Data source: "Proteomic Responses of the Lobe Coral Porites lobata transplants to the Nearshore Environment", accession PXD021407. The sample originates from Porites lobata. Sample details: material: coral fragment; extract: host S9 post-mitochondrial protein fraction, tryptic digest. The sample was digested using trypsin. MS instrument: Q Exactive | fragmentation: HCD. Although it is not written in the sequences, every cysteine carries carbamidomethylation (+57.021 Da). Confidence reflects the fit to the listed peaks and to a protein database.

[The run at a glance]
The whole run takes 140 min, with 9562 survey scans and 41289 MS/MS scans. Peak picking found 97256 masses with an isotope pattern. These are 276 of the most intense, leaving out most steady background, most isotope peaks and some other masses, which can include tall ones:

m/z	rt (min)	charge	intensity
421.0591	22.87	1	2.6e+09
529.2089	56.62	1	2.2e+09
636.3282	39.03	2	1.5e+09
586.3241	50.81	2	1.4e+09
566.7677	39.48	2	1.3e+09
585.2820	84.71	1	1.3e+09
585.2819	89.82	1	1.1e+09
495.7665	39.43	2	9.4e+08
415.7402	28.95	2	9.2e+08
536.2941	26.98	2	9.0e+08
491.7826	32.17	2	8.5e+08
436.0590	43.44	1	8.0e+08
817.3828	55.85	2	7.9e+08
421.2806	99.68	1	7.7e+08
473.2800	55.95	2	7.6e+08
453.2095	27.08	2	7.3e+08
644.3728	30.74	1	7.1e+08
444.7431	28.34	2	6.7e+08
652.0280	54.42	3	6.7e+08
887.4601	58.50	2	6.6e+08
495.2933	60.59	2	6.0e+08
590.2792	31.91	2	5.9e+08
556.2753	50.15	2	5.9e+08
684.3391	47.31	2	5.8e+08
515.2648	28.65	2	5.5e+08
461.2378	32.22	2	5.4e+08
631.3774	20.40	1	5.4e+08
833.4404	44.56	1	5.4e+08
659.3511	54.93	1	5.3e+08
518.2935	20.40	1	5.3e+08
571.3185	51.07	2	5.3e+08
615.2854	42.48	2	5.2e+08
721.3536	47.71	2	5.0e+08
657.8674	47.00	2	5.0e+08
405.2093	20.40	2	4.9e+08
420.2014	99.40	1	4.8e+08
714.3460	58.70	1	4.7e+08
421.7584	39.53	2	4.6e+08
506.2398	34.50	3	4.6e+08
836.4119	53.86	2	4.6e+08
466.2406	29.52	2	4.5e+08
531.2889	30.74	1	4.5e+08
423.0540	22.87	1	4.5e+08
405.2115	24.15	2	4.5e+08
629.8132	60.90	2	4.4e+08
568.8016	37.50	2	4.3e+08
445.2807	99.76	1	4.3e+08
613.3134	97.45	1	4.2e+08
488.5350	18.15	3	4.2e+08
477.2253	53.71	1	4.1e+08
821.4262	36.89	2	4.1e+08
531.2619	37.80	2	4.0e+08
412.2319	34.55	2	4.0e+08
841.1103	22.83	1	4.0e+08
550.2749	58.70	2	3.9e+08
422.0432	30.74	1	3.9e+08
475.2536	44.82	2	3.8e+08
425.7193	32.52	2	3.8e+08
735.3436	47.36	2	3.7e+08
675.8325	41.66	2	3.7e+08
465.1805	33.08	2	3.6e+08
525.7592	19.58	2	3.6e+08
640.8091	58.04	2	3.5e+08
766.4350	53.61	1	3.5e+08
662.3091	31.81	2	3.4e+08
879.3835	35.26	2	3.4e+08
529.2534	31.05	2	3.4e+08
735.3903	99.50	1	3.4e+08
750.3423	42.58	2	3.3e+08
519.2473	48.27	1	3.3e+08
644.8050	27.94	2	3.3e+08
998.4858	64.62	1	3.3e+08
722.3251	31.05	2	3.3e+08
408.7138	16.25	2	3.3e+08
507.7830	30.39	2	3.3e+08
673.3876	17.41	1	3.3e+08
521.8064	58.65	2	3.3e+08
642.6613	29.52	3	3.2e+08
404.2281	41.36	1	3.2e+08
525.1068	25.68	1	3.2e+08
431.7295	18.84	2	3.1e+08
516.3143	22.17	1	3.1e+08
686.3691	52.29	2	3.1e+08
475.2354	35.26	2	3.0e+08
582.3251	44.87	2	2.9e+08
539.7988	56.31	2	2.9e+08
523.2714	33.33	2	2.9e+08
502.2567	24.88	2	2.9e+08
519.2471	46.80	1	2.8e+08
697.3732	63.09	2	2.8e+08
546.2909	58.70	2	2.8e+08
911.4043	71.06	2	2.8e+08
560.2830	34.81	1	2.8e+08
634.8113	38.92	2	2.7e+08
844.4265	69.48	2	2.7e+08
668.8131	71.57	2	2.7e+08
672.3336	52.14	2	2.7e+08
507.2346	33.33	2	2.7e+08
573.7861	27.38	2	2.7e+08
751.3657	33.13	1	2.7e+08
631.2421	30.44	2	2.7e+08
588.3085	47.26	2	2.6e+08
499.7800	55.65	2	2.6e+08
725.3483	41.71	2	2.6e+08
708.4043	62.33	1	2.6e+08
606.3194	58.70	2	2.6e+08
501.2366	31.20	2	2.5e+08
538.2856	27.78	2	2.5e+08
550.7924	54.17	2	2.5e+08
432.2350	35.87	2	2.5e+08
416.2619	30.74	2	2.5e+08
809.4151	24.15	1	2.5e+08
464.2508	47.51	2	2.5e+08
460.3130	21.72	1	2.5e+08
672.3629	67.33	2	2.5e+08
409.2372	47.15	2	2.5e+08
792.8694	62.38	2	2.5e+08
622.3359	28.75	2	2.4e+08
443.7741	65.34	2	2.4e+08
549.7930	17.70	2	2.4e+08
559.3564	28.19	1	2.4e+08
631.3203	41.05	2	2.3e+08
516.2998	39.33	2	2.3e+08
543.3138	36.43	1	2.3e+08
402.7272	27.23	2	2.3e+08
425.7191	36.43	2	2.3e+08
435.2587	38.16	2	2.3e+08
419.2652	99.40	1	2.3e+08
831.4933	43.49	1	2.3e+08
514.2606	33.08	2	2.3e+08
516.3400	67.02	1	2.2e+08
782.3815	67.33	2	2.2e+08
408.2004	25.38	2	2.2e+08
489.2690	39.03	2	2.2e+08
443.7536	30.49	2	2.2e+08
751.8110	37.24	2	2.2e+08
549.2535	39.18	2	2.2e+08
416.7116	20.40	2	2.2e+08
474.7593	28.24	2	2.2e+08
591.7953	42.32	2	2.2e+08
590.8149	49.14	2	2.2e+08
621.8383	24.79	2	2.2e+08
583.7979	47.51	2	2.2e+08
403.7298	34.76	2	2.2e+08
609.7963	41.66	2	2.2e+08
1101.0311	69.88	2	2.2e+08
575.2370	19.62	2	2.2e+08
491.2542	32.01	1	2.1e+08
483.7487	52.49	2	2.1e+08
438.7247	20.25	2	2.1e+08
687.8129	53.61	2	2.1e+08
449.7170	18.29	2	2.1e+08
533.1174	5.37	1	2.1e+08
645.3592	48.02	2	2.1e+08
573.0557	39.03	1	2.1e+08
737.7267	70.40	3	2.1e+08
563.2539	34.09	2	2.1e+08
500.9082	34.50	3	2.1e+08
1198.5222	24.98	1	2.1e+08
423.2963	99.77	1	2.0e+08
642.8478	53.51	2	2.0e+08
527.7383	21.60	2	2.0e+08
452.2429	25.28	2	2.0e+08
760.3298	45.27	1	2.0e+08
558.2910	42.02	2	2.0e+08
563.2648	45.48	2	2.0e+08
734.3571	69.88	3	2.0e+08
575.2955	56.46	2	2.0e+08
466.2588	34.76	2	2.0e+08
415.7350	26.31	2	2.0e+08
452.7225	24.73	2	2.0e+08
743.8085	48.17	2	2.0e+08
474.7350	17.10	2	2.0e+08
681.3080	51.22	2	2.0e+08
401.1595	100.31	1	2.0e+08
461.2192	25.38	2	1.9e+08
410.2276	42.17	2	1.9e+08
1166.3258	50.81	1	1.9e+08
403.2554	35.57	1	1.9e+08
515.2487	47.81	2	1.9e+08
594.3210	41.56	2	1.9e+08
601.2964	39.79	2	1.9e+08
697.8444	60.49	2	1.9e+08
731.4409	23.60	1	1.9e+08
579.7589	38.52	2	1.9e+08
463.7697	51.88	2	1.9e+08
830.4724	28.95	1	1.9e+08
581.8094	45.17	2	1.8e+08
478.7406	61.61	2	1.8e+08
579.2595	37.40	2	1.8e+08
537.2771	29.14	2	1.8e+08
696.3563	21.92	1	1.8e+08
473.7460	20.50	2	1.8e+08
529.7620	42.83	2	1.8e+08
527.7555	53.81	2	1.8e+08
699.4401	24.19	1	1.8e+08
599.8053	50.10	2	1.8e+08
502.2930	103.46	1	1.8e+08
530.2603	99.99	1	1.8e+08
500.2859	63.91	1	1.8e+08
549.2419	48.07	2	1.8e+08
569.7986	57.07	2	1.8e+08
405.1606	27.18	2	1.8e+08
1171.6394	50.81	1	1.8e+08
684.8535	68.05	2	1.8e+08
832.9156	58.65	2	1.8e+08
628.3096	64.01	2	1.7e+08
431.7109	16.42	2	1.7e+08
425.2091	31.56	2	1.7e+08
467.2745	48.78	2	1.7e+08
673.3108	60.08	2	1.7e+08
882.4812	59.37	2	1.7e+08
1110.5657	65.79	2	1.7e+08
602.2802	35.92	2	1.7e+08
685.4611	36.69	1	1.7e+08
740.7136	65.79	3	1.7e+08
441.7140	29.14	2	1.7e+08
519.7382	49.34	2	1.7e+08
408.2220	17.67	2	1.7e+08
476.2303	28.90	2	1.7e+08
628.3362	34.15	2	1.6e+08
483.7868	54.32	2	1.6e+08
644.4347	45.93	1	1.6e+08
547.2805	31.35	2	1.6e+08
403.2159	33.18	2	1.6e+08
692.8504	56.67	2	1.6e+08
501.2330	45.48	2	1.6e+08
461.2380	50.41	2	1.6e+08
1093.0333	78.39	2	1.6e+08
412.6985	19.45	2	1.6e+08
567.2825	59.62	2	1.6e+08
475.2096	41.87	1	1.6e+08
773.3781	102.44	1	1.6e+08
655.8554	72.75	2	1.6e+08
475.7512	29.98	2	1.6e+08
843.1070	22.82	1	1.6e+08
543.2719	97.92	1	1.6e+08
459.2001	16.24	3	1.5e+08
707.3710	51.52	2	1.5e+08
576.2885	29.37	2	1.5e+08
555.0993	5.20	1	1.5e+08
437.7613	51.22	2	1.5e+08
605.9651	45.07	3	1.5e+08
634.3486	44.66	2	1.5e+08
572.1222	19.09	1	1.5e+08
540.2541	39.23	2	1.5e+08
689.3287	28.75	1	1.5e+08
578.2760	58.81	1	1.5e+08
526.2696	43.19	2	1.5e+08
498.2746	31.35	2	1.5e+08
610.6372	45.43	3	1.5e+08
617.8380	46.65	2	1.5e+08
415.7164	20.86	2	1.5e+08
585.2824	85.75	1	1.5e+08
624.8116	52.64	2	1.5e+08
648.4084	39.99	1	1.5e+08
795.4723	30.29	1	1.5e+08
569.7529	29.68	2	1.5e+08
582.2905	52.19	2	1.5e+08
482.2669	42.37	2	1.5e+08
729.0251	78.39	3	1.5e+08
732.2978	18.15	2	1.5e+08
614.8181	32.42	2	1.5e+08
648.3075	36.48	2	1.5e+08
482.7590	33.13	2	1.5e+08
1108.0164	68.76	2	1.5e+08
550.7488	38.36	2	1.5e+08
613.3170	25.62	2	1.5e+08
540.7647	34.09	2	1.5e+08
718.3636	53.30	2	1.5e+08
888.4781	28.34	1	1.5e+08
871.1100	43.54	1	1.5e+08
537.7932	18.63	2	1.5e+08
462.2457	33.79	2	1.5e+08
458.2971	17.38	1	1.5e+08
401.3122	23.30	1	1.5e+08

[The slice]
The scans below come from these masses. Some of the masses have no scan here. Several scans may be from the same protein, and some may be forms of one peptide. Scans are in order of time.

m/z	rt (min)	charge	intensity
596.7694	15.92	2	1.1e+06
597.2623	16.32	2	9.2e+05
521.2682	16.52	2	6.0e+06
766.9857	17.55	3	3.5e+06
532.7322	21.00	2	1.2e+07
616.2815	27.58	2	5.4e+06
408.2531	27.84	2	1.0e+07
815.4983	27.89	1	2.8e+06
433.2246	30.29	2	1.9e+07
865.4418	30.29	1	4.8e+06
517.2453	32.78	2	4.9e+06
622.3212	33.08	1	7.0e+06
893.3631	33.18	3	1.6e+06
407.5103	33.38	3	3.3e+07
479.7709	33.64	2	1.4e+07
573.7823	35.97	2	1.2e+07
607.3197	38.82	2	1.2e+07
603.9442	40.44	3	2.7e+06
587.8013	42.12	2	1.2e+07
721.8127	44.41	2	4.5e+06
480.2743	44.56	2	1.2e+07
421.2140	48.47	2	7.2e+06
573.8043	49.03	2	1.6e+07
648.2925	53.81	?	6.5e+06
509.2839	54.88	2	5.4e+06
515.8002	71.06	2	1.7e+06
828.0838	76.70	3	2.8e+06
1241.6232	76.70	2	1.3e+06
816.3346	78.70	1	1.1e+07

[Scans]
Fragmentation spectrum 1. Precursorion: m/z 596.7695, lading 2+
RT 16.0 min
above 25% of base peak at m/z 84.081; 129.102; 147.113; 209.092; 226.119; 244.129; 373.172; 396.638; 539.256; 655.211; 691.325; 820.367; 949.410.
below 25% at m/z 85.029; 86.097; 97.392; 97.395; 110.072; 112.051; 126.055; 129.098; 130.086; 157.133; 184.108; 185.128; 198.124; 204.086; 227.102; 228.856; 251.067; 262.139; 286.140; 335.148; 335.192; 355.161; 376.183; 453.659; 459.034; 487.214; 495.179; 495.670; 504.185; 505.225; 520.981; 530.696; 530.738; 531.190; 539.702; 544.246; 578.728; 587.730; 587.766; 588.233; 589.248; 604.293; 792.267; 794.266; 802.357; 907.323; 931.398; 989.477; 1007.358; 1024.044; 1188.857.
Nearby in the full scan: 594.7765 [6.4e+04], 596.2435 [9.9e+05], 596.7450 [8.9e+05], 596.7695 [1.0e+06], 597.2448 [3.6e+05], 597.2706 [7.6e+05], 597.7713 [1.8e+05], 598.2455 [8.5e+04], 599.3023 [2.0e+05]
Matches:
1. DKEESVENDK: confident, 99%
Source protein: Uncharacterized protein (PLOB_00023445, A0ABN8NPU8)
Ion assignments: 84.081 is K-NH3 immonium, 129.102 is y1-H2O, 130.086 is y1-NH3, 147.113 is y1, 226.119 is b2-H2O, 227.102 is b2-NH3, 244.129 is b2, 262.139 is y2, 355.161 is b3-H2O, 373.172 is b3, 376.183 is y3, 487.214 is y4-H2O, 505.225 is y4, 530.738 is y9-NH3++, 539.256 is y9++, 587.766 is parent-H2O++, 589.248 is b5, 604.293 is y5, 691.325 is y6, 802.357 is y7-H2O, 820.367 is y7, 931.398 is b8, 949.410 is y8
Another precursor seems to contribute: LATNHCCCR, charge 2, m/z 596.24; its peaks: 185.128 is b2, 335.148 is y2, 495.179 is y3, 655.211 is y4, 792.267 is y5, 1007.358 is y7

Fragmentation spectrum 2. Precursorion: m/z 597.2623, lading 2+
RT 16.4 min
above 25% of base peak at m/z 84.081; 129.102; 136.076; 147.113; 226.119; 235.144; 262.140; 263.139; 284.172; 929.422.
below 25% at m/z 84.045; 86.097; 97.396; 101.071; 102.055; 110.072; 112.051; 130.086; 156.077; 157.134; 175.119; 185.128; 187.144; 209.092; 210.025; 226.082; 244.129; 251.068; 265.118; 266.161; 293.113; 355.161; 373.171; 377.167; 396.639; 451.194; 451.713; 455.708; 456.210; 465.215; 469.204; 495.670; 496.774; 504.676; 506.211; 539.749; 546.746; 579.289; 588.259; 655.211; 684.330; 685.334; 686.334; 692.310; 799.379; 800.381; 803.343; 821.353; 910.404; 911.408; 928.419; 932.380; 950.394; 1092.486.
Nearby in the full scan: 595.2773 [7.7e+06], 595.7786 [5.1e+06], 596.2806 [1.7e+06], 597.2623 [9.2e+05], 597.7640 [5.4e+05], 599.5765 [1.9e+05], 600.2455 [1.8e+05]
Against scan 1, the neutral mass is about 0.99 Da heavier. The peaks in common include scan 1's b2, b3, y1 and y2. Shifted by that mass: that scan's b8 to 932.380, y3 to 377.167, y4 to 506.211, y6 to 692.310, y7 to 821.353.
Matches:
1. DKEESVEN[+0.9840]DK: confident, 99%
Source protein: Uncharacterized protein (PLOB_00023445, A0ABN8NPU8)
Ion assignments: 84.045 is E-H2O immonium, 84.081 is K-NH3 immonium, 102.055 is E immonium, 129.102 is y1-H2O, 130.086 is y1-NH3, 147.113 is y1, 226.119 is b2-H2O, 244.129 is b2, 262.140 is y2, 355.161 is b3-H2O, 373.171 is b3, 377.167 is y3, 506.211 is y4, 539.749 is y9++, 588.259 is parent-H2O++, 692.310 is y6, 803.343 is y7-H2O, 821.353 is y7, 932.380 is b8, 950.394 is y8

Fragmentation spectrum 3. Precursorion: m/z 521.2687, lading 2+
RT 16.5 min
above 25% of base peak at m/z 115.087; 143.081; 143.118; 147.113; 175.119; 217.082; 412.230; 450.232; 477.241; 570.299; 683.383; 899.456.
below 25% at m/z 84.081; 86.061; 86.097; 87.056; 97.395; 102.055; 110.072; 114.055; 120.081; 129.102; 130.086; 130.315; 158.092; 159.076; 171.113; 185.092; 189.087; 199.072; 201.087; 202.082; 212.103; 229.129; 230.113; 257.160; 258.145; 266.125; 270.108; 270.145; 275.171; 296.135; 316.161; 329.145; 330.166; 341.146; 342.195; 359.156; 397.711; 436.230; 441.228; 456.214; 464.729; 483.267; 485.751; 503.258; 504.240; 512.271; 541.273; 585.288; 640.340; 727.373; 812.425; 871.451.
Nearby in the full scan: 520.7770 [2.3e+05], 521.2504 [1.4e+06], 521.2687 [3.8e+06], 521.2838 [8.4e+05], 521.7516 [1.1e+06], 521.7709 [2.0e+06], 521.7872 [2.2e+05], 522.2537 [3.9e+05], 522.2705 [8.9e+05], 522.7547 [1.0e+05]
Matches:
1. AASELSAHQK: confident, 99%
Source protein: Proteasome subunit alpha type (PLOB_00048151, A0ABN8N4F5)
Ion assignments: 84.081 is K-NH3 immonium, 86.097 is L/I immonium, 102.055 is E immonium, 110.072 is H immonium, 115.087 is a2, 129.102 is y1-H2O, 130.086 is y1-NH3, 143.081 is b2, 147.113 is y1, 159.076 is int AS, 189.087 is int SE-CO, 199.072 is int SE-H2O, 212.103 is b3-H2O, 217.082 is int SE, 230.113 is b3, 257.160 is y2-H2O, 258.145 is y2-NH3, 266.125 is int HQ, 275.171 is y2, 296.135 is int SAH, 330.166 is int SEL, 341.146 is b4-H2O, 342.195 is y6++, 359.156 is b4, 397.711 is y7-H2O++, 412.230 is y3, 441.228 is y8-H2O++, 450.232 is y8++, 477.241 is y9-NH3++, 483.267 is y4, 485.751 is y9++, 570.299 is y5, 683.383 is y6, 812.425 is y7, 899.456 is y8

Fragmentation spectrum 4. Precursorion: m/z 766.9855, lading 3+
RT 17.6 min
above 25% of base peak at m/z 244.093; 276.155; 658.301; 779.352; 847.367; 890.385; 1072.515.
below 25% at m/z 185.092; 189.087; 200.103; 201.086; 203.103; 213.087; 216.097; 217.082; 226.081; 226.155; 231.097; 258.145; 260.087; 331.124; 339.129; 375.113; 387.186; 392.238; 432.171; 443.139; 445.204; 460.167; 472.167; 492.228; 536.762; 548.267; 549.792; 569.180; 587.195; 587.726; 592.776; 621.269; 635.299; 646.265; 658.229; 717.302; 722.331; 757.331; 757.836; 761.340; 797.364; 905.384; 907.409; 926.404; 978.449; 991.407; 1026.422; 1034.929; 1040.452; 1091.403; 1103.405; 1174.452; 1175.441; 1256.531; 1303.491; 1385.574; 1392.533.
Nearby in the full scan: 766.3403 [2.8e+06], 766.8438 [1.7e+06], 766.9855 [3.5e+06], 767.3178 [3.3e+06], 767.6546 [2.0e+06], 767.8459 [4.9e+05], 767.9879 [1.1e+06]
Matches:
1. ETSGDDASKDDAEAQGSSGSQEK: probable, 90%
Source protein: Uncharacterized protein (PLOB_00023445, A0ABN8NPU8)
Ion assignments: 189.087 is int TS, 200.103 is int AQ, 201.086 is int AE, 203.103 is a2, 213.087 is b2-H2O, 216.097 is int SQ, 231.097 is b2, 258.145 is y2-H2O, 260.087 is int SGD, 276.155 is y2, 375.113 is int SGDD, 387.186 is y3-NH3, 445.204 is y9-H2O++, 472.167 is b5-H2O, 548.267 is y5, 587.195 is b6-H2O, 587.726 is b12-H2O++, 635.299 is y6, 658.229 is b7-H2O, 722.331 is y7, 761.340 is y8-H2O, 779.352 is y8, 890.385 is y9-NH3, 905.384 is y18++, 907.409 is y9, 978.449 is y10, 991.407 is y20++, 1026.422 is y21-NH3++, 1034.929 is y21++, 1103.405 is b11-H2O, 1174.452 is b12-H2O, 1175.441 is b12-NH3, 1303.491 is b13-H2O, 1392.533 is b14

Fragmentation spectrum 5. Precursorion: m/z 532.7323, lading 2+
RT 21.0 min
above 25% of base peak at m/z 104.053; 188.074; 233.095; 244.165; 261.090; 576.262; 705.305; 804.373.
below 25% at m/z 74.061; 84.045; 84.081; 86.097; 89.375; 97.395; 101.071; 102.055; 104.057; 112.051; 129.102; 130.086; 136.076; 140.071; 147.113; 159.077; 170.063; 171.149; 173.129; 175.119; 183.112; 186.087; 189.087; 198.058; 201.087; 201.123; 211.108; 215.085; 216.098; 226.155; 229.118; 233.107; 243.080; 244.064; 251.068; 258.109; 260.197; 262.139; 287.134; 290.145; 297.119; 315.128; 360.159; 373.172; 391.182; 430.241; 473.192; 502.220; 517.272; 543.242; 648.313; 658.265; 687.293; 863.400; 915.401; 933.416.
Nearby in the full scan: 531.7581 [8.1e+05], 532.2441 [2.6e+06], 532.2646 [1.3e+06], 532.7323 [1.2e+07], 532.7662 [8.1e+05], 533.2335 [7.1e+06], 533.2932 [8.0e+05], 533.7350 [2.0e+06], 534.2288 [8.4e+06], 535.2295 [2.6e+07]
Matches:
1. MEVEGQEDK: confident, 99%
Source protein: Uncharacterized protein (PLOB_00023445, A0ABN8NPU8)
Ion assignments: 84.045 is E-H2O immonium, 84.081 is K-NH3 immonium, 101.071 is Q immonium, 102.055 is E immonium, 104.053 is M immonium, 129.102 is y1-H2O, 130.086 is y1-NH3, 147.113 is y1, 186.087 is int GQ, 201.123 is int EV-CO, 211.108 is int EV-H2O, 229.118 is int EV, 233.095 is a2, 243.080 is b2-H2O, 258.109 is int QE, 261.090 is b2, 262.139 is y2, 297.119 is int EGQ-H2O, 315.128 is int EGQ, 360.159 is b3, 373.172 is y3-H2O, 391.182 is y3, 502.220 is y4-NH3, 576.262 is y5, 687.293 is y6-H2O, 705.305 is y6, 804.373 is y7, 915.401 is y8-H2O, 933.416 is y8

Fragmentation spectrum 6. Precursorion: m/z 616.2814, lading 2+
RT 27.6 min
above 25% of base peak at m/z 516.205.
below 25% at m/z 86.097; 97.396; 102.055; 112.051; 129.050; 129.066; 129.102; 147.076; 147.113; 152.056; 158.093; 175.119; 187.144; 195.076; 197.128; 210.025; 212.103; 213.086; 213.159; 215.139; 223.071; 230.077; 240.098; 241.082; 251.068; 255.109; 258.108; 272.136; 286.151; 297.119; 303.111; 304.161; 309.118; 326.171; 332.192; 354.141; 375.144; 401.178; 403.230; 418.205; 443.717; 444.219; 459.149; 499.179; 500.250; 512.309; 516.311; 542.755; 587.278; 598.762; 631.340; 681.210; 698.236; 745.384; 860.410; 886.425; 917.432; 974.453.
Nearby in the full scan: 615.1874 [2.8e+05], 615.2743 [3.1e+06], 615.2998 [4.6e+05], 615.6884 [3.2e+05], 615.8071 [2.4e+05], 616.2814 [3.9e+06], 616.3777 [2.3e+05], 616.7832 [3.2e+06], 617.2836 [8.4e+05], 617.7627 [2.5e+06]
Matches:
1. EQGGDNDLVER: confident, 99%
Source protein: Adenylosuccinate lyase (PLOB_00010299, A0ABN8QSV6)
Ion assignments: 86.097 is L/I immonium, 102.055 is a1, 158.093 is y1-NH3, 175.119 is y1, 230.077 is int GGD, 240.098 is b2-H2O, 241.082 is b2-NH3, 258.108 is b2, 286.151 is y2-H2O, 297.119 is b3-H2O, 304.161 is y2, 354.141 is b4-H2O, 403.230 is y3, 516.311 is y4, 542.755 is y10-H2O++, 631.340 is y5, 698.236 is b7-H2O, 745.384 is y6, 860.410 is y7, 917.432 is y8, 974.453 is y9

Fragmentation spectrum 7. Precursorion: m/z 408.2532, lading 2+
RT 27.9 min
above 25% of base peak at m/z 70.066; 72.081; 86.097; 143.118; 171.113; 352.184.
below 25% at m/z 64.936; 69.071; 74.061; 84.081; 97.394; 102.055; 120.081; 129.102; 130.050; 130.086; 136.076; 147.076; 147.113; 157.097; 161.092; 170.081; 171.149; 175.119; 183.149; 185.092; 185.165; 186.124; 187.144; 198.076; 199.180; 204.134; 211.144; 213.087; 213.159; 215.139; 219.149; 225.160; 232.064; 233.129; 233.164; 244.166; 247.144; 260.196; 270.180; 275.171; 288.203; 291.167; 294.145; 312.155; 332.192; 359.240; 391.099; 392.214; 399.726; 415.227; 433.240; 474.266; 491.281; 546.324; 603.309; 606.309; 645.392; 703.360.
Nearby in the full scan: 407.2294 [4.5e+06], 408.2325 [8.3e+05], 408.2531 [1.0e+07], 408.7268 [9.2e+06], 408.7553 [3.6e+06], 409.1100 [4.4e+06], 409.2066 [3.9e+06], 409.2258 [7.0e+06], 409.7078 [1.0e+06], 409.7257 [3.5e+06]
Matches:
1. AVVLTGAGK: confident, 99%
Source protein: F-box domain-containing protein (PLOB_00031057, A0ABN8MUW2)
Ion assignments: 72.081 is V immonium, 74.061 is T immonium, 84.081 is K-NH3 immonium, 86.097 is L/I immonium, 129.102 is y1-H2O, 130.086 is y1-NH3, 143.118 is a2, 147.113 is y1, 171.113 is b2, 185.165 is int VL-CO, 186.124 is y2-H2O, 187.144 is int LT-CO, 204.134 is y2, 213.159 is int VL, 215.139 is int LT, 270.180 is b3, 275.171 is y3, 332.192 is y4, 415.227 is y5-H2O, 433.240 is y5, 546.324 is y6, 645.392 is y7

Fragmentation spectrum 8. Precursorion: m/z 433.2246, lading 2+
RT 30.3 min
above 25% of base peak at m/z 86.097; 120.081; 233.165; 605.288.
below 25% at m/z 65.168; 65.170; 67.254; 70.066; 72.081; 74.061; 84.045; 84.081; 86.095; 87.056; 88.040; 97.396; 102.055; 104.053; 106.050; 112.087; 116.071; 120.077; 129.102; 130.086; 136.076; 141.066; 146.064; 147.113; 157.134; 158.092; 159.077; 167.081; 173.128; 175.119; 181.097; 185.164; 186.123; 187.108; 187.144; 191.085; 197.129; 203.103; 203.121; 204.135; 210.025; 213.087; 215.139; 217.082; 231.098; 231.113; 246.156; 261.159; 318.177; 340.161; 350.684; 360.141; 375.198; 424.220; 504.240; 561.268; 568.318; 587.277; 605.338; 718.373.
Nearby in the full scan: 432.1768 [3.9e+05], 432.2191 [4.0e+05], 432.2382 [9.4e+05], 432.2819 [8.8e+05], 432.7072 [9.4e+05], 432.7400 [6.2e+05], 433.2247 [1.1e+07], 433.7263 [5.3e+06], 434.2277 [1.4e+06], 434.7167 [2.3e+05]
Matches:
1. FITEEAR: confident, 99%
Source protein: Uncharacterized protein (PLOB_00023445, A0ABN8NPU8)
Ion assignments: 74.061 is T immonium, 84.045 is E-H2O immonium, 86.097 is L/I immonium, 102.055 is E immonium, 112.087 is R-NH3 immonium, 120.081 is F immonium, 158.092 is y1-NH3, 175.119 is y1, 187.144 is int IT-CO, 197.129 is int IT-H2O, 203.103 is int TE-CO, 213.087 is int TE-H2O, 215.139 is int IT, 231.098 is int TE, 233.165 is a2, 246.156 is y2, 261.159 is b2, 350.684 is y6-H2O++, 360.141 is int TEE, 375.198 is y3, 424.220 is parent-H2O++, 504.240 is y4, 587.277 is y5-H2O, 605.288 is y5, 718.373 is y6

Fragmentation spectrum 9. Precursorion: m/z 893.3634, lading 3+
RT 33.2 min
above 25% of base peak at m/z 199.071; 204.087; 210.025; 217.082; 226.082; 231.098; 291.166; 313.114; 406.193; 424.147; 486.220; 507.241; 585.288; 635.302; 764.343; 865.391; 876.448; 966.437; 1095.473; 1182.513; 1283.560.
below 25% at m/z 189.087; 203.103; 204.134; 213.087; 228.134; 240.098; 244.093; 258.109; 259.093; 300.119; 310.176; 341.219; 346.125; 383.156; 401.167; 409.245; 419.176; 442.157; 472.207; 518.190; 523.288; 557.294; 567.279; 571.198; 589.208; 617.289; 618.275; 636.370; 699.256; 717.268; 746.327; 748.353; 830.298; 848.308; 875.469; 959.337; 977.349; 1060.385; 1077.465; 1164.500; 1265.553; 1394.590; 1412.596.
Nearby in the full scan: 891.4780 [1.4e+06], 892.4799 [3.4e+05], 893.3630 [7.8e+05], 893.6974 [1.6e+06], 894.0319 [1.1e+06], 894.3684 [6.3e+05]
Matches:
1. ENSEEQMETSTETSETTEQTDSGK: confident, 99%
Source protein: Uncharacterized protein (PLOB_00023445, A0ABN8NPU8)
Ion assignments: 189.087 is int TS, 199.071 is int SE-H2O, 203.103 is int TT, 204.134 is y2, 213.087 is int ET-H2O, 217.082 is int SE, 226.082 is b2-H2O, 231.098 is int ET, 240.098 is int EQ-H2O, 244.093 is b2, 258.109 is int EQ, 259.093 is int EE, 291.166 is y3, 313.114 is b3-H2O, 346.125 is int SEE, 406.193 is y4, 419.176 is int ETST, 442.157 is b4-H2O, 507.241 is y5, 518.190 is int EEQM, 571.198 is b5-H2O, 589.208 is b5, 617.289 is y6-H2O, 618.275 is y6-NH3, 635.302 is y6, 699.256 is b6-H2O, 717.268 is b6, 746.327 is y7-H2O, 764.343 is y7, 830.298 is b7-H2O, 848.308 is b7, 865.391 is y8, 959.337 is b8-H2O, 966.437 is y9, 977.349 is b8, 1060.385 is b9-H2O, 1077.465 is y10-H2O, 1095.473 is y10, 1164.500 is y11-H2O, 1182.513 is y11, 1265.553 is y12-H2O, 1283.560 is y12, 1394.590 is y13-H2O, 1412.596 is y13

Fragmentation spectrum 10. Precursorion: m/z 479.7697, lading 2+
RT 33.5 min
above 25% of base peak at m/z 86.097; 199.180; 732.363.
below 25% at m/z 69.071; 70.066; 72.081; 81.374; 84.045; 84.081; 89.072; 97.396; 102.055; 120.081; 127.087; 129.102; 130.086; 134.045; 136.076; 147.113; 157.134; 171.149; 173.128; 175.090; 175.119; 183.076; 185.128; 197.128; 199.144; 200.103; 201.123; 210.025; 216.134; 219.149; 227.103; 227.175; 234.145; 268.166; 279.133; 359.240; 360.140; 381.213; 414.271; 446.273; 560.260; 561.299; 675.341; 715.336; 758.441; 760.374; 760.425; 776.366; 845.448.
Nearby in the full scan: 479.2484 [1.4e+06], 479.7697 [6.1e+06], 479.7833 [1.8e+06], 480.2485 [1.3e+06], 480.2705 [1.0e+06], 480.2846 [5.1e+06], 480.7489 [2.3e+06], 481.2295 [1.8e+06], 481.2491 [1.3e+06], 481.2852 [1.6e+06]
Matches:
1. IIGNDSLAR: confident, 99%
Source protein: F-box domain-containing protein (PLOB_00031057, A0ABN8MUW2)
Ion assignments: 86.097 is L/I immonium, 157.134 is int LA-CO, 173.128 is int SL-CO, 175.119 is y1, 185.128 is int LA, 199.180 is a2, 201.123 is int SL, 227.175 is b2, 359.240 is y3, 381.213 is b4-NH3, 446.273 is y4, 561.299 is y5, 675.341 is y6, 715.336 is y7-NH3, 732.363 is y7, 845.448 is y8

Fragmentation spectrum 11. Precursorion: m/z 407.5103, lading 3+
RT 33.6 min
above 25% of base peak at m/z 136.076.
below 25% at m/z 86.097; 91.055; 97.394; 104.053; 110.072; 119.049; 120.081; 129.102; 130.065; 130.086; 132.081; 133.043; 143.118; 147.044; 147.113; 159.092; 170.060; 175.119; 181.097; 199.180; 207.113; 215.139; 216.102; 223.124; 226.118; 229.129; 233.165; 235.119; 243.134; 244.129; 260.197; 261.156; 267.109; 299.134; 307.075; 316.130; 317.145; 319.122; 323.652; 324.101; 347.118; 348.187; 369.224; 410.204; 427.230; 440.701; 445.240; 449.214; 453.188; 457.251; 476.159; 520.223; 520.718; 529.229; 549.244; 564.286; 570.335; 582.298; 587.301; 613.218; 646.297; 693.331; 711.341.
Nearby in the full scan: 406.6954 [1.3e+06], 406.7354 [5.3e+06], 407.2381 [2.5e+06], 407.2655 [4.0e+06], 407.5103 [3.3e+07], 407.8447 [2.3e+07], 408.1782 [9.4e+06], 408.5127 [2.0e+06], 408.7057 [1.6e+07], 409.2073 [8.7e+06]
Matches: no reliable match

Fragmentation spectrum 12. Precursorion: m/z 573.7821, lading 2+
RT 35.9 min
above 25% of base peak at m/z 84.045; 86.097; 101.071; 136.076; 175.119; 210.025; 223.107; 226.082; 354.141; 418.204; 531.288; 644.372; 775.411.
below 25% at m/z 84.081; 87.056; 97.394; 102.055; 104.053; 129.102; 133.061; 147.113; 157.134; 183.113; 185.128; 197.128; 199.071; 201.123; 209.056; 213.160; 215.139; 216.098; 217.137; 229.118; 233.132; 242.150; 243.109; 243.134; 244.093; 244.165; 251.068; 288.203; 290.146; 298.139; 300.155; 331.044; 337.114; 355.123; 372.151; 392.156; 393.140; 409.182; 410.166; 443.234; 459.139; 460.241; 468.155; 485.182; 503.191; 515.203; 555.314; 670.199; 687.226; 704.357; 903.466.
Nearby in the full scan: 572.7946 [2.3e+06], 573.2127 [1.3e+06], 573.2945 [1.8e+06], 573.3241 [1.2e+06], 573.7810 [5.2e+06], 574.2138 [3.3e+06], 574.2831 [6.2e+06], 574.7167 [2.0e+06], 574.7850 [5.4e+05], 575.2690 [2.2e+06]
Matches:
1. ENQMIIQDR: confident, 99%
Source protein: Uncharacterized protein (PLOB_00023445, A0ABN8NPU8)
Ion assignments: 84.045 is E-H2O immonium, 86.097 is L/I immonium, 87.056 is N immonium, 101.071 is Q immonium, 102.055 is a1, 104.053 is M immonium, 175.119 is y1, 216.098 is a2, 226.082 is b2-H2O, 242.150 is int IQ, 243.109 is int NQ, 244.093 is b2, 290.146 is y2, 354.141 is b3-H2O, 355.123 is b3-NH3, 372.151 is b3, 418.204 is y3, 443.234 is y7-H2O++, 485.182 is b4-H2O, 503.191 is b4, 531.288 is y4, 644.372 is y5, 775.411 is y6, 903.466 is y7

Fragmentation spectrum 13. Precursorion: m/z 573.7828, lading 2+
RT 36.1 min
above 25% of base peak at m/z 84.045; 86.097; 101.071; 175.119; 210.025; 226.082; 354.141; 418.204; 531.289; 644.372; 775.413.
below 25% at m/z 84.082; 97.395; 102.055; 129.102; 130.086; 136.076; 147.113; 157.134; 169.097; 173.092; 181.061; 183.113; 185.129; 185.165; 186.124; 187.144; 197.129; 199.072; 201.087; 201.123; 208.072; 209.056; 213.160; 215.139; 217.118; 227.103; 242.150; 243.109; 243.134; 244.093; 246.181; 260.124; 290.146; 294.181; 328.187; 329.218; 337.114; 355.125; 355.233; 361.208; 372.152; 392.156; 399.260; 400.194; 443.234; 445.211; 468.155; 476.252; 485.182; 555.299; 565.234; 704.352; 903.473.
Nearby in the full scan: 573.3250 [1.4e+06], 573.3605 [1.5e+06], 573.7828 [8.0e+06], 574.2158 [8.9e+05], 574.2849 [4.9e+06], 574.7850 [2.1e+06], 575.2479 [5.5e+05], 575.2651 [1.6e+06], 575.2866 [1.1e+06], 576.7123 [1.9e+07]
Same precursor as scan 12 and at about the same time. Recurring here: scan 12's b3, y1, y2, y3, y4, y5, y6 and y7.
Matches:
1. ENQMIIQDR: confident, 99%
Source protein: Uncharacterized protein (PLOB_00023445, A0ABN8NPU8)
Ion assignments: 84.045 is E-H2O immonium, 86.097 is L/I immonium, 101.071 is Q immonium, 102.055 is a1, 175.119 is y1, 226.082 is b2-H2O, 242.150 is int IQ, 243.109 is int NQ, 244.093 is b2, 290.146 is y2, 354.141 is b3-H2O, 355.125 is b3-NH3, 355.233 is int IIQ, 372.152 is b3, 400.194 is y3-H2O, 418.204 is y3, 443.234 is y7-H2O++, 485.182 is b4-H2O, 531.289 is y4, 644.372 is y5, 775.413 is y6, 903.473 is y7

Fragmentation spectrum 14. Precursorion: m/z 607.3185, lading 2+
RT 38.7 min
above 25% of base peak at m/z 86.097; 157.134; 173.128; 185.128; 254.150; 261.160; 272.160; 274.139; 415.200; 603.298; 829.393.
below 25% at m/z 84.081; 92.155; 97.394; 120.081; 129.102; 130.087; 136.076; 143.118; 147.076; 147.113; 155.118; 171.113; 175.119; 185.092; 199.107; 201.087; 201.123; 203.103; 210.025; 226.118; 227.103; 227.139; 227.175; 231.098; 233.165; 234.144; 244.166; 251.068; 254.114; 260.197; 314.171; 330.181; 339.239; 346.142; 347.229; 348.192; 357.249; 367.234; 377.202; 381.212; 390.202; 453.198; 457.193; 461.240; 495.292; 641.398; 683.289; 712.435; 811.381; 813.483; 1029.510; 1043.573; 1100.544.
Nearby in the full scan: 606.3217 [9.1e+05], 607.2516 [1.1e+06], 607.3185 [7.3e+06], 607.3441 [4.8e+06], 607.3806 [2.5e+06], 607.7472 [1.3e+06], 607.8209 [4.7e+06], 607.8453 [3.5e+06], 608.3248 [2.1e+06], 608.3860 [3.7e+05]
Matches:
1. IASIPEPETEK: confident, 99%
Source protein: Uncharacterized protein (PLOB_00023445, A0ABN8NPU8)
Ion assignments: 84.081 is K-NH3 immonium, 86.097 is L/I immonium, 129.102 is y1-H2O, 130.087 is y1-NH3, 147.113 is y1, 157.134 is a2, 173.128 is int SI-CO, 185.128 is b2, 199.107 is int PE-CO, 201.123 is int SI, 203.103 is int ET-CO, 227.103 is int PE, 231.098 is int ET, 244.166 is a3, 254.150 is b3-H2O, 272.160 is b3, 367.234 is b4-H2O, 377.202 is y3, 415.200 is y7++, 453.198 is int PEPE, 457.193 is int EPET, 603.298 is y5, 683.289 is int PEPETE, 811.381 is y7-H2O, 829.393 is y7, 1029.510 is y9, 1100.544 is y10
Another precursor seems to contribute: GITETAPQVAVK, charge 2, m/z 607.34; its peaks: 171.113 is b2, 641.398 is y6, 712.435 is y7, 813.483 is y8, 1043.573 is y10

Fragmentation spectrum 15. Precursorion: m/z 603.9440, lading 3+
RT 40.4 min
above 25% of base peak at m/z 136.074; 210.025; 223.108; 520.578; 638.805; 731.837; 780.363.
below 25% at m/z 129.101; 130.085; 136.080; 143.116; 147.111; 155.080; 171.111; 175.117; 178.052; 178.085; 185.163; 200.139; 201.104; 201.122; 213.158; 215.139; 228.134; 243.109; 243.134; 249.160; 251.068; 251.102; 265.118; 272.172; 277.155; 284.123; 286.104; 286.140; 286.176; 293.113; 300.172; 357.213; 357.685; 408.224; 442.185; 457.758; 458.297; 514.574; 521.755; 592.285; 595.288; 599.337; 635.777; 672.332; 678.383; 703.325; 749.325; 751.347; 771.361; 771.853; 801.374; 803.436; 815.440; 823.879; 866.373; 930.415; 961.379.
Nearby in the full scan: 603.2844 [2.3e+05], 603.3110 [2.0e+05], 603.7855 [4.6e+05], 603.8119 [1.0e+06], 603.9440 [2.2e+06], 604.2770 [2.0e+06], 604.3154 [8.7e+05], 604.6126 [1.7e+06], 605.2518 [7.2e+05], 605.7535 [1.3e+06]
Matches:
1. YSPGESFNVDDGRNPR: confident, 99%
Source protein: Uncharacterized protein (PLOB_00028336, A0ABN8NST5)
Ion assignments: 136.074 is Y immonium, 155.080 is int PG, 175.117 is y1, 223.108 is a2, 251.102 is b2, 272.172 is y2, 284.123 is int PGE, 300.172 is y5++, 357.685 is y6++, 520.578 is y14+++, 521.755 is y9++, 595.288 is y10++, 599.337 is y5, 638.805 is y11++, 703.325 is y12++, 731.837 is y13++, 771.361 is y14-H2O++, 771.853 is y14-NH3++, 780.363 is y14++, 823.879 is y15++
Another precursor seems to contribute: YEVHGYPTIK, charge 2, m/z 603.81; its peaks: 147.111 is y1, 293.113 is b2, 458.297 is y4, 678.383 is y6, 749.325 is b6, 815.440 is y7

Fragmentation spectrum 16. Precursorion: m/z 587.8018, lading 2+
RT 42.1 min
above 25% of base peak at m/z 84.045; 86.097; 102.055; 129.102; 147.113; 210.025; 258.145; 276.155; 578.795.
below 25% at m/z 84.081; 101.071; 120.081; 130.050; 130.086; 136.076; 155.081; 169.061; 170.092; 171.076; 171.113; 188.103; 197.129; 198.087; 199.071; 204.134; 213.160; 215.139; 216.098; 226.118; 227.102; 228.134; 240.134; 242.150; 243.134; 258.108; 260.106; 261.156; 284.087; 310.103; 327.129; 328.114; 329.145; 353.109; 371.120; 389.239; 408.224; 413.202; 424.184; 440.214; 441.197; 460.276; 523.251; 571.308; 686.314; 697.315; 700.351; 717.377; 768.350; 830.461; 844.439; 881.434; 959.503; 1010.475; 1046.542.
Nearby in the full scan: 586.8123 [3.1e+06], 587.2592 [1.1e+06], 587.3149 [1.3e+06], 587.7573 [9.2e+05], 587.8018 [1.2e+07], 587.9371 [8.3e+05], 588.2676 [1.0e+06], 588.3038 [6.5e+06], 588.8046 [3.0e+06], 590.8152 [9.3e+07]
Matches:
1. QSELQEAIEK: confident, 99%
Source protein: Uncharacterized protein (PLOB_00023445, A0ABN8NPU8)
Ion assignments: 84.045 is E-H2O immonium, 84.081 is K-NH3 immonium, 86.097 is L/I immonium, 101.071 is a1, 102.055 is E immonium, 129.102 is y1-H2O, 130.086 is y1-NH3, 147.113 is y1, 188.103 is a2, 198.087 is b2-H2O, 199.071 is b2-NH3, 215.139 is int EL-CO, 216.098 is b2, 242.150 is int LQ, 243.134 is int EL, 258.108 is int QE, 258.145 is y2-H2O, 276.155 is y2, 327.129 is b3-H2O, 328.114 is b3-NH3, 329.145 is int QEA, 389.239 is y3, 440.214 is b4-H2O, 441.197 is b4-NH3, 460.276 is y4, 571.308 is y5-H2O, 578.795 is parent-H2O++, 697.315 is b6-H2O, 700.351 is y6-NH3, 717.377 is y6, 768.350 is b7-H2O, 830.461 is y7, 881.434 is b8-H2O, 959.503 is y8, 1010.475 is b9-H2O, 1046.542 is y9

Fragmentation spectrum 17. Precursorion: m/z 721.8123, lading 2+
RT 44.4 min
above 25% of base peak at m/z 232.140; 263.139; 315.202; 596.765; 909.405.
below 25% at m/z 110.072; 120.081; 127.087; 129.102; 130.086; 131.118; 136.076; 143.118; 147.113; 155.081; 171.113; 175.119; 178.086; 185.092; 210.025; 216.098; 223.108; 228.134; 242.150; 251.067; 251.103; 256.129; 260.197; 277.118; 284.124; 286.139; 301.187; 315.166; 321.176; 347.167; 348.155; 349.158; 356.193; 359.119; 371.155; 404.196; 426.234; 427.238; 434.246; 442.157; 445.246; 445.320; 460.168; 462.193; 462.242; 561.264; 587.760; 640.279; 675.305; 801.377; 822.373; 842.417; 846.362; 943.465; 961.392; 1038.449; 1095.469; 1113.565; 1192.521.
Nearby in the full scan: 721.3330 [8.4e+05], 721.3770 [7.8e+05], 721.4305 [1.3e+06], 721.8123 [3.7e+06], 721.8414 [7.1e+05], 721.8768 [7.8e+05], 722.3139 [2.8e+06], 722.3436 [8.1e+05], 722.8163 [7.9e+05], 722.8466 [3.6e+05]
Compared with scan 15, the neutral mass is about 367.20 Da lighter. Recurring here: that scan's b2 and y1. Shifted by that mass, divided by the ion's charge: scan 15's y5 to 232.140 (y2 here), y14++ to 596.765 (y11++ here), y15++ to 640.279 (y12++ here).
Matches:
1. YSPGESFNVDDGR: confident, 99%
Source protein: Uncharacterized protein (PLOB_00028336, A0ABN8NST5)
Ion assignments: 120.081 is F immonium, 127.087 is int PG-CO, 136.076 is Y immonium, 155.081 is int PG, 175.119 is y1, 185.092 is int SP, 223.108 is a2, 232.140 is y2, 251.103 is b2, 284.124 is int PGE, 347.167 is y3, 348.155 is b3, 371.155 is int SPGE, 462.193 is y4, 561.264 is y5, 587.760 is y11-H2O++, 596.765 is y11++, 640.279 is y12++, 675.305 is y6, 822.373 is y7, 909.405 is y8, 1038.449 is y9, 1095.469 is y10, 1192.521 is y11

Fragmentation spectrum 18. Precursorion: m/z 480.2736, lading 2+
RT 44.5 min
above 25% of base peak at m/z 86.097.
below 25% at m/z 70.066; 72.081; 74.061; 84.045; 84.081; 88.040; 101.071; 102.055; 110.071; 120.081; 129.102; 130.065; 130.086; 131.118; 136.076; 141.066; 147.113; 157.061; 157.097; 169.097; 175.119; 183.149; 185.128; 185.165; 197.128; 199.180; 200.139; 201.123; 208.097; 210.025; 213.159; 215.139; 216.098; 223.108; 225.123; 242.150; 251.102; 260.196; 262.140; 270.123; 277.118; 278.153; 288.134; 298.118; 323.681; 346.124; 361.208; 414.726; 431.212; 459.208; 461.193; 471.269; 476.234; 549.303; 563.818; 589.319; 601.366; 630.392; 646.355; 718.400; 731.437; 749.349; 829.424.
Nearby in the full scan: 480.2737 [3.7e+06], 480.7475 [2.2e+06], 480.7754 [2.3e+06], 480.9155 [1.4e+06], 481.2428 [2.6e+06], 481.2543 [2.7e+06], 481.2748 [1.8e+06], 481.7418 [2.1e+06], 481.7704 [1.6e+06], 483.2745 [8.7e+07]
Matches:
1. LQTEDILK: unlikely, 35%
Source protein: F-box domain-containing protein (PLOB_00031057, A0ABN8MUW2), if the peptide is right
Ion assignments: 74.061 is T immonium, 84.045 is E-H2O immonium, 84.081 is K-NH3 immonium, 86.097 is L/I immonium, 88.040 is D immonium, 101.071 is Q immonium, 102.055 is E immonium, 129.102 is y1-H2O, 130.086 is y1-NH3, 147.113 is y1, 225.123 is b2-NH3, 242.150 is b2, 260.196 is y2, 346.124 is int TED, 414.726 is y7-H2O++, 459.208 is int TEDI, 471.269 is parent-H2O++, 718.400 is y6, 829.424 is y7-NH3

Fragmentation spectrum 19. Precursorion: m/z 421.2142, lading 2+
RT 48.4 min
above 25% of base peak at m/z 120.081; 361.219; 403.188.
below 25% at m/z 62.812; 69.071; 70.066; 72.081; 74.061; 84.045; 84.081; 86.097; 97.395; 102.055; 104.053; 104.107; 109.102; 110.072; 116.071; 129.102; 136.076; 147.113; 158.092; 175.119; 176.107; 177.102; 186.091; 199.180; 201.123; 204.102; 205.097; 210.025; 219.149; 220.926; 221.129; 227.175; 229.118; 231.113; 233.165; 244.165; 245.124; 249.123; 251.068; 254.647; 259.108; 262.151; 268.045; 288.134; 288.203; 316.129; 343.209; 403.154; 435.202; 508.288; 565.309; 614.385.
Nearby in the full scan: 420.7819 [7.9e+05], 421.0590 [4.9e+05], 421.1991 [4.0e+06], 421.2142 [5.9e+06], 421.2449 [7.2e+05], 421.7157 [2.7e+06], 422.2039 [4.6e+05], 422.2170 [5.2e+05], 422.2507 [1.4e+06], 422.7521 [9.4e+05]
Matches:
1. EFGFVSR: probable, 90%
Source protein: F-box domain-containing protein (PLOB_00031057, A0ABN8MUW2)
Ion assignments: 72.081 is V immonium, 84.045 is E-H2O immonium, 102.055 is a1, 120.081 is F immonium, 158.092 is y1-NH3, 175.119 is y1, 177.102 is int FG-CO, 205.097 is int FG, 245.124 is y2-NH3, 249.123 is a2, 254.647 is y4++, 259.108 is b2-H2O, 262.151 is y2, 316.129 is b3-H2O, 343.209 is y3-H2O, 361.219 is y3, 508.288 is y4, 565.309 is y5

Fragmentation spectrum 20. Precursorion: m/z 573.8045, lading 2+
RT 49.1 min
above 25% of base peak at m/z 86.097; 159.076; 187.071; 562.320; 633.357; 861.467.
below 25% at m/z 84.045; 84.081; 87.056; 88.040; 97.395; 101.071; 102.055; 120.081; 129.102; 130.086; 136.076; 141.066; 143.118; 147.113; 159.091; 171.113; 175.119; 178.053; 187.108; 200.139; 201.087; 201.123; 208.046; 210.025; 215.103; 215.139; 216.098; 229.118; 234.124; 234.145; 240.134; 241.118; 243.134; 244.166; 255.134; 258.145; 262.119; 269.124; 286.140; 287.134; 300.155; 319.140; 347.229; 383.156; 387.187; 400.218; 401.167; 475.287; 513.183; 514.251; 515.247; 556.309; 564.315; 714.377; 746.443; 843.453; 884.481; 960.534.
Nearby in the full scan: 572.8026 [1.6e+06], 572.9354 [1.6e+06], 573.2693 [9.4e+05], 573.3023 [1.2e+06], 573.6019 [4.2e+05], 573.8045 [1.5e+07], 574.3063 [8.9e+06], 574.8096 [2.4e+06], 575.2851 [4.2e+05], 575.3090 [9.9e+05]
Matches:
1. DAVDLASQISK: confident, 99%
Source protein: F-box domain-containing protein (PLOB_00031057, A0ABN8MUW2)
Ion assignments: 84.045 is Q-NH3 immonium, 84.081 is K-NH3 immonium, 86.097 is L/I immonium, 88.040 is a1, 101.071 is Q immonium, 129.102 is y1-H2O, 130.086 is y1-NH3, 143.118 is int AV-CO, 147.113 is y1, 159.076 is a2, 171.113 is int AV, 187.071 is b2, 187.108 is int VD-CO, 201.123 is int IS, 215.103 is int VD, 216.098 is int SQ, 229.118 is int DL, 234.145 is y2, 258.145 is a3, 269.124 is int ASQ-H2O, 286.140 is b3, 287.134 is int ASQ, 300.155 is int DLA, 347.229 is y3, 383.156 is b4-H2O, 387.187 is int DLAS, 400.218 is int LASQ, 401.167 is b4, 475.287 is y4, 514.251 is b5, 562.320 is y5, 633.357 is y6, 746.443 is y7, 843.453 is y8-H2O, 861.467 is y8, 960.534 is y9

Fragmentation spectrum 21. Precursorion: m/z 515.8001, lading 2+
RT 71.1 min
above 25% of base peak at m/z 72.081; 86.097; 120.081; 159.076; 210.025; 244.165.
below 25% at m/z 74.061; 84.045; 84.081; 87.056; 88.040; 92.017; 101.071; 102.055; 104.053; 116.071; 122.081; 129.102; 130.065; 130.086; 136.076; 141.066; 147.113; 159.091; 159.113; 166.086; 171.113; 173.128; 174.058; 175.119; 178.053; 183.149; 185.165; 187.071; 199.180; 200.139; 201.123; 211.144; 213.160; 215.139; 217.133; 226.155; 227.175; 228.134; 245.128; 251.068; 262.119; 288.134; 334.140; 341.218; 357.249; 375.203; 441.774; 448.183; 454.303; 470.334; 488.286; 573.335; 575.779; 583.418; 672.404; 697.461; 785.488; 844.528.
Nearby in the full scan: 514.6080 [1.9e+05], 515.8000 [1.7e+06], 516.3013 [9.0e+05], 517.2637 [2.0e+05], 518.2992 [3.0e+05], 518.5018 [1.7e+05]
Matches:
1. DAFNIILPK: confident, 99%
Source protein: Adenylosuccinate lyase (PLOB_00010299, A0ABN8QSV6)
Ion assignments: 84.081 is K-NH3 immonium, 86.097 is L/I immonium, 87.056 is N immonium, 88.040 is a1, 120.081 is F immonium, 129.102 is y1-H2O, 130.086 is y1-NH3, 147.113 is y1, 159.076 is a2, 183.149 is int LP-CO, 187.071 is b2, 199.180 is int II-CO, 200.139 is int NI-CO, 211.144 is int LP, 226.155 is y2-H2O, 227.175 is int II, 228.134 is int NI, 244.165 is y2, 262.119 is int FN, 334.140 is b3, 341.218 is int NII, 357.249 is y3, 375.203 is int FNI, 448.183 is b4, 454.303 is int NIIL, 470.334 is y4, 488.286 is int FNII, 583.418 is y5, 697.461 is y6, 844.528 is y7

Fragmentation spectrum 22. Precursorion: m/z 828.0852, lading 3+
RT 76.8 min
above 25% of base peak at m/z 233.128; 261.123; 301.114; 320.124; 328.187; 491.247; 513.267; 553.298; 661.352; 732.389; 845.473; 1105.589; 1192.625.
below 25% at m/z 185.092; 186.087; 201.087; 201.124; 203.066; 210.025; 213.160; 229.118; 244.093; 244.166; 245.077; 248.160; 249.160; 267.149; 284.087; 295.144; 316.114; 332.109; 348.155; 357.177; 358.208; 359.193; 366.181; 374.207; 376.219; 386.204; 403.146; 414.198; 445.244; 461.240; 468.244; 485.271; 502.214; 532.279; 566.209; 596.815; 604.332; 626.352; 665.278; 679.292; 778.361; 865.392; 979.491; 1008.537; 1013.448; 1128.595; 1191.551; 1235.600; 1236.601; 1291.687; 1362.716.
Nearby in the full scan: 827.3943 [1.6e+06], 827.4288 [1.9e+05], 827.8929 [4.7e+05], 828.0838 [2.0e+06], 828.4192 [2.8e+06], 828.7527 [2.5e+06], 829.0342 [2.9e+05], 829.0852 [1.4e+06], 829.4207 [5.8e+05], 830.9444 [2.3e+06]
Matches:
1. GQDLVIYSDEAVSPYLAGIDQTK: confident, 99%
Source protein: Proteasome subunit alpha type (PLOB_00048151, A0ABN8N4F5)
Ion assignments: 185.092 is int SP, 186.087 is b2, 201.087 is int EA, 201.124 is int DL-CO, 203.066 is int SD, 213.160 is int LV, 229.118 is int DL, 233.128 is int PY-CO, 244.093 is int QD, 245.077 is int DE, 248.160 is y2, 261.123 is int PY, 284.087 is b3-NH3, 301.114 is b3, 316.114 is int DEA, 328.187 is int DLV, 332.109 is int SDE, 348.155 is int SPY, 357.177 is int QDL, 358.208 is y3-H2O, 359.193 is y3-NH3, 374.207 is int PYL, 376.219 is y3, 386.204 is a4, 403.146 is int SDEA, 414.198 is b4, 445.244 is int PYLA, 461.240 is int SPYL, 485.271 is a5, 491.247 is y4, 513.267 is b5, 553.298 is y10++, 596.815 is y11++, 604.332 is y5, 626.352 is b6, 661.352 is y6, 732.389 is y7, 845.473 is y8, 1008.537 is y9, 1105.589 is y10, 1191.551 is b11, 1192.625 is y11, 1291.687 is y12, 1362.716 is y13

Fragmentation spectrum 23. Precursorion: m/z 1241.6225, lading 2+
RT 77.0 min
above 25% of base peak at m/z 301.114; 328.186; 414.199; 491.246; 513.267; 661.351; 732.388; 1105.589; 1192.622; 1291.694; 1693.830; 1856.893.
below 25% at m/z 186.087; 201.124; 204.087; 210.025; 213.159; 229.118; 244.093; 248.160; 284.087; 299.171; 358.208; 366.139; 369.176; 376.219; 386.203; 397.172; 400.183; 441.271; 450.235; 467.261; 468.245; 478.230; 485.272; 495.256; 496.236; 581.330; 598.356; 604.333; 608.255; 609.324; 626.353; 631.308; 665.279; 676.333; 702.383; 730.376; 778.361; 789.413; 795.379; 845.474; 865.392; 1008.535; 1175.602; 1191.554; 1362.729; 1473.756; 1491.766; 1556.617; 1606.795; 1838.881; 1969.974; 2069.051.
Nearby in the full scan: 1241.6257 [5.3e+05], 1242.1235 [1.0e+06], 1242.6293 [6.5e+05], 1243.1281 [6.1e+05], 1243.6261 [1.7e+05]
The same neutral mass as scan 22, at another charge and at about the same time. Recurring here: scan 22's y6, y7, y8, y9, y10, y11, y12 and y13.
Matches:
1. GQDLVIYSDEAVSPYLAGIDQTK: confident, 99%
Source protein: Proteasome subunit alpha type (PLOB_00048151, A0ABN8N4F5)
Ion assignments: 186.087 is b2, 201.124 is int DL-CO, 213.159 is int LV, 229.118 is int DL, 244.093 is int QD, 248.160 is y2, 284.087 is b3-NH3, 301.114 is b3, 328.186 is int DLV, 358.208 is y3-H2O, 376.219 is y3, 386.203 is a4, 397.172 is b4-NH3, 414.199 is b4, 441.271 is int DLVI, 485.272 is a5, 491.246 is y4, 495.256 is b5-H2O, 496.236 is b5-NH3, 513.267 is b5, 598.356 is a6, 604.333 is y5, 609.324 is b6-NH3, 626.353 is b6, 661.351 is y6, 732.388 is y7, 789.413 is b7, 845.474 is y8, 1008.535 is y9, 1105.589 is y10, 1175.602 is y11-NH3, 1191.554 is b11, 1192.622 is y11, 1291.694 is y12, 1362.729 is y13, 1473.756 is y14-H2O, 1491.766 is y14, 1606.795 is y15, 1693.830 is y16, 1838.881 is y17-H2O, 1856.893 is y17, 1969.974 is y18, 2069.051 is y19

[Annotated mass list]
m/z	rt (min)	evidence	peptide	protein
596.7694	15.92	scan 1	DKEESVENDK	Uncharacterized protein (A0ABN8NPU8)
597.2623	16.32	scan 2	DKEESVEN[+0.9840]DK	Uncharacterized protein (A0ABN8NPU8)
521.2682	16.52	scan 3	AASELSAHQK	Proteasome subunit alpha type (A0ABN8N4F5)
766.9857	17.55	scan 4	ETSGDDASKDDAEAQGSSGSQEK	Uncharacterized protein (A0ABN8NPU8)
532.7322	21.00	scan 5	MEVEGQEDK	Uncharacterized protein (A0ABN8NPU8)
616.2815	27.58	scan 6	EQGGDNDLVER	Adenylosuccinate lyase (A0ABN8QSV6)
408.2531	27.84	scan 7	AVVLTGAGK	F-box domain-containing protein (A0ABN8MUW2)
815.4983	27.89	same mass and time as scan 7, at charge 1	AVVLTGAGK	F-box domain-containing protein (A0ABN8MUW2)
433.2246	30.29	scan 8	FITEEAR	Uncharacterized protein (A0ABN8NPU8)
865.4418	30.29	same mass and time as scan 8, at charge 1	FITEEAR	Uncharacterized protein (A0ABN8NPU8)
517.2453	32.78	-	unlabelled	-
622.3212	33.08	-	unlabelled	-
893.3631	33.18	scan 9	ENSEEQMETSTETSETTEQTDSGK	Uncharacterized protein (A0ABN8NPU8)
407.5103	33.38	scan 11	unlabelled	-
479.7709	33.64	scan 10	IIGNDSLAR	F-box domain-containing protein (A0ABN8MUW2)
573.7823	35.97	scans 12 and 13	ENQMIIQDR	Uncharacterized protein (A0ABN8NPU8)
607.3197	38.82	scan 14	IASIPEPETEK	Uncharacterized protein (A0ABN8NPU8)
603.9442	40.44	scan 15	YSPGESFNVDDGRNPR	Uncharacterized protein (A0ABN8NST5)
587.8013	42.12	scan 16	QSELQEAIEK	Uncharacterized protein (A0ABN8NPU8)
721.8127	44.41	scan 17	YSPGESFNVDDGR	Uncharacterized protein (A0ABN8NST5)
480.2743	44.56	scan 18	LQTEDILK (only a guess)	F-box domain-containing protein (A0ABN8MUW2), if the peptide is right
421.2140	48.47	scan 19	EFGFVSR	F-box domain-containing protein (A0ABN8MUW2)
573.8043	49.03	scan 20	DAVDLASQISK	F-box domain-containing protein (A0ABN8MUW2)
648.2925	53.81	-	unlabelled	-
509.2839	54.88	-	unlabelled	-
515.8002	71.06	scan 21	DAFNIILPK	Adenylosuccinate lyase (A0ABN8QSV6)
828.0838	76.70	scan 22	GQDLVIYSDEAVSPYLAGIDQTK	Proteasome subunit alpha type (A0ABN8N4F5)
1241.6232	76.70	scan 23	GQDLVIYSDEAVSPYLAGIDQTK	Proteasome subunit alpha type (A0ABN8N4F5)
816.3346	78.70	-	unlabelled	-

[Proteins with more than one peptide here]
- Scans 1, 2, 4, 5, 8, 9, 12, 13, 14 and 16: 8 peptides of Uncharacterized protein (PLOB_00023445, A0ABN8NPU8). These scans cover residues 499-518, 521-577, 612-630 and 660-666 of its 870 residues.
- Scans 3, 22 and 23: 2 peptides of Proteasome subunit alpha type (PLOB_00048151, A0ABN8N4F5). These scans cover residues 52-61 and 218-240 of its 251 residues.
- Scans 6 and 21: 2 peptides of Adenylosuccinate lyase (PLOB_00010299, A0ABN8QSV6). These scans cover residues 194-202 and 484-494 of its 543 residues.
- Scans 7, 10, 19 and 20: 4 peptides of F-box domain-containing protein (PLOB_00031057, A0ABN8MUW2). These scans cover residues 702-710, 813-821, 837-843 and 854-864 of its 923 residues. Scan 18 may belong here too.
- Scans 15 and 17: 2 peptides of Uncharacterized protein (PLOB_00028336, A0ABN8NST5). These scans cover residues 44-59 of its 124 residues.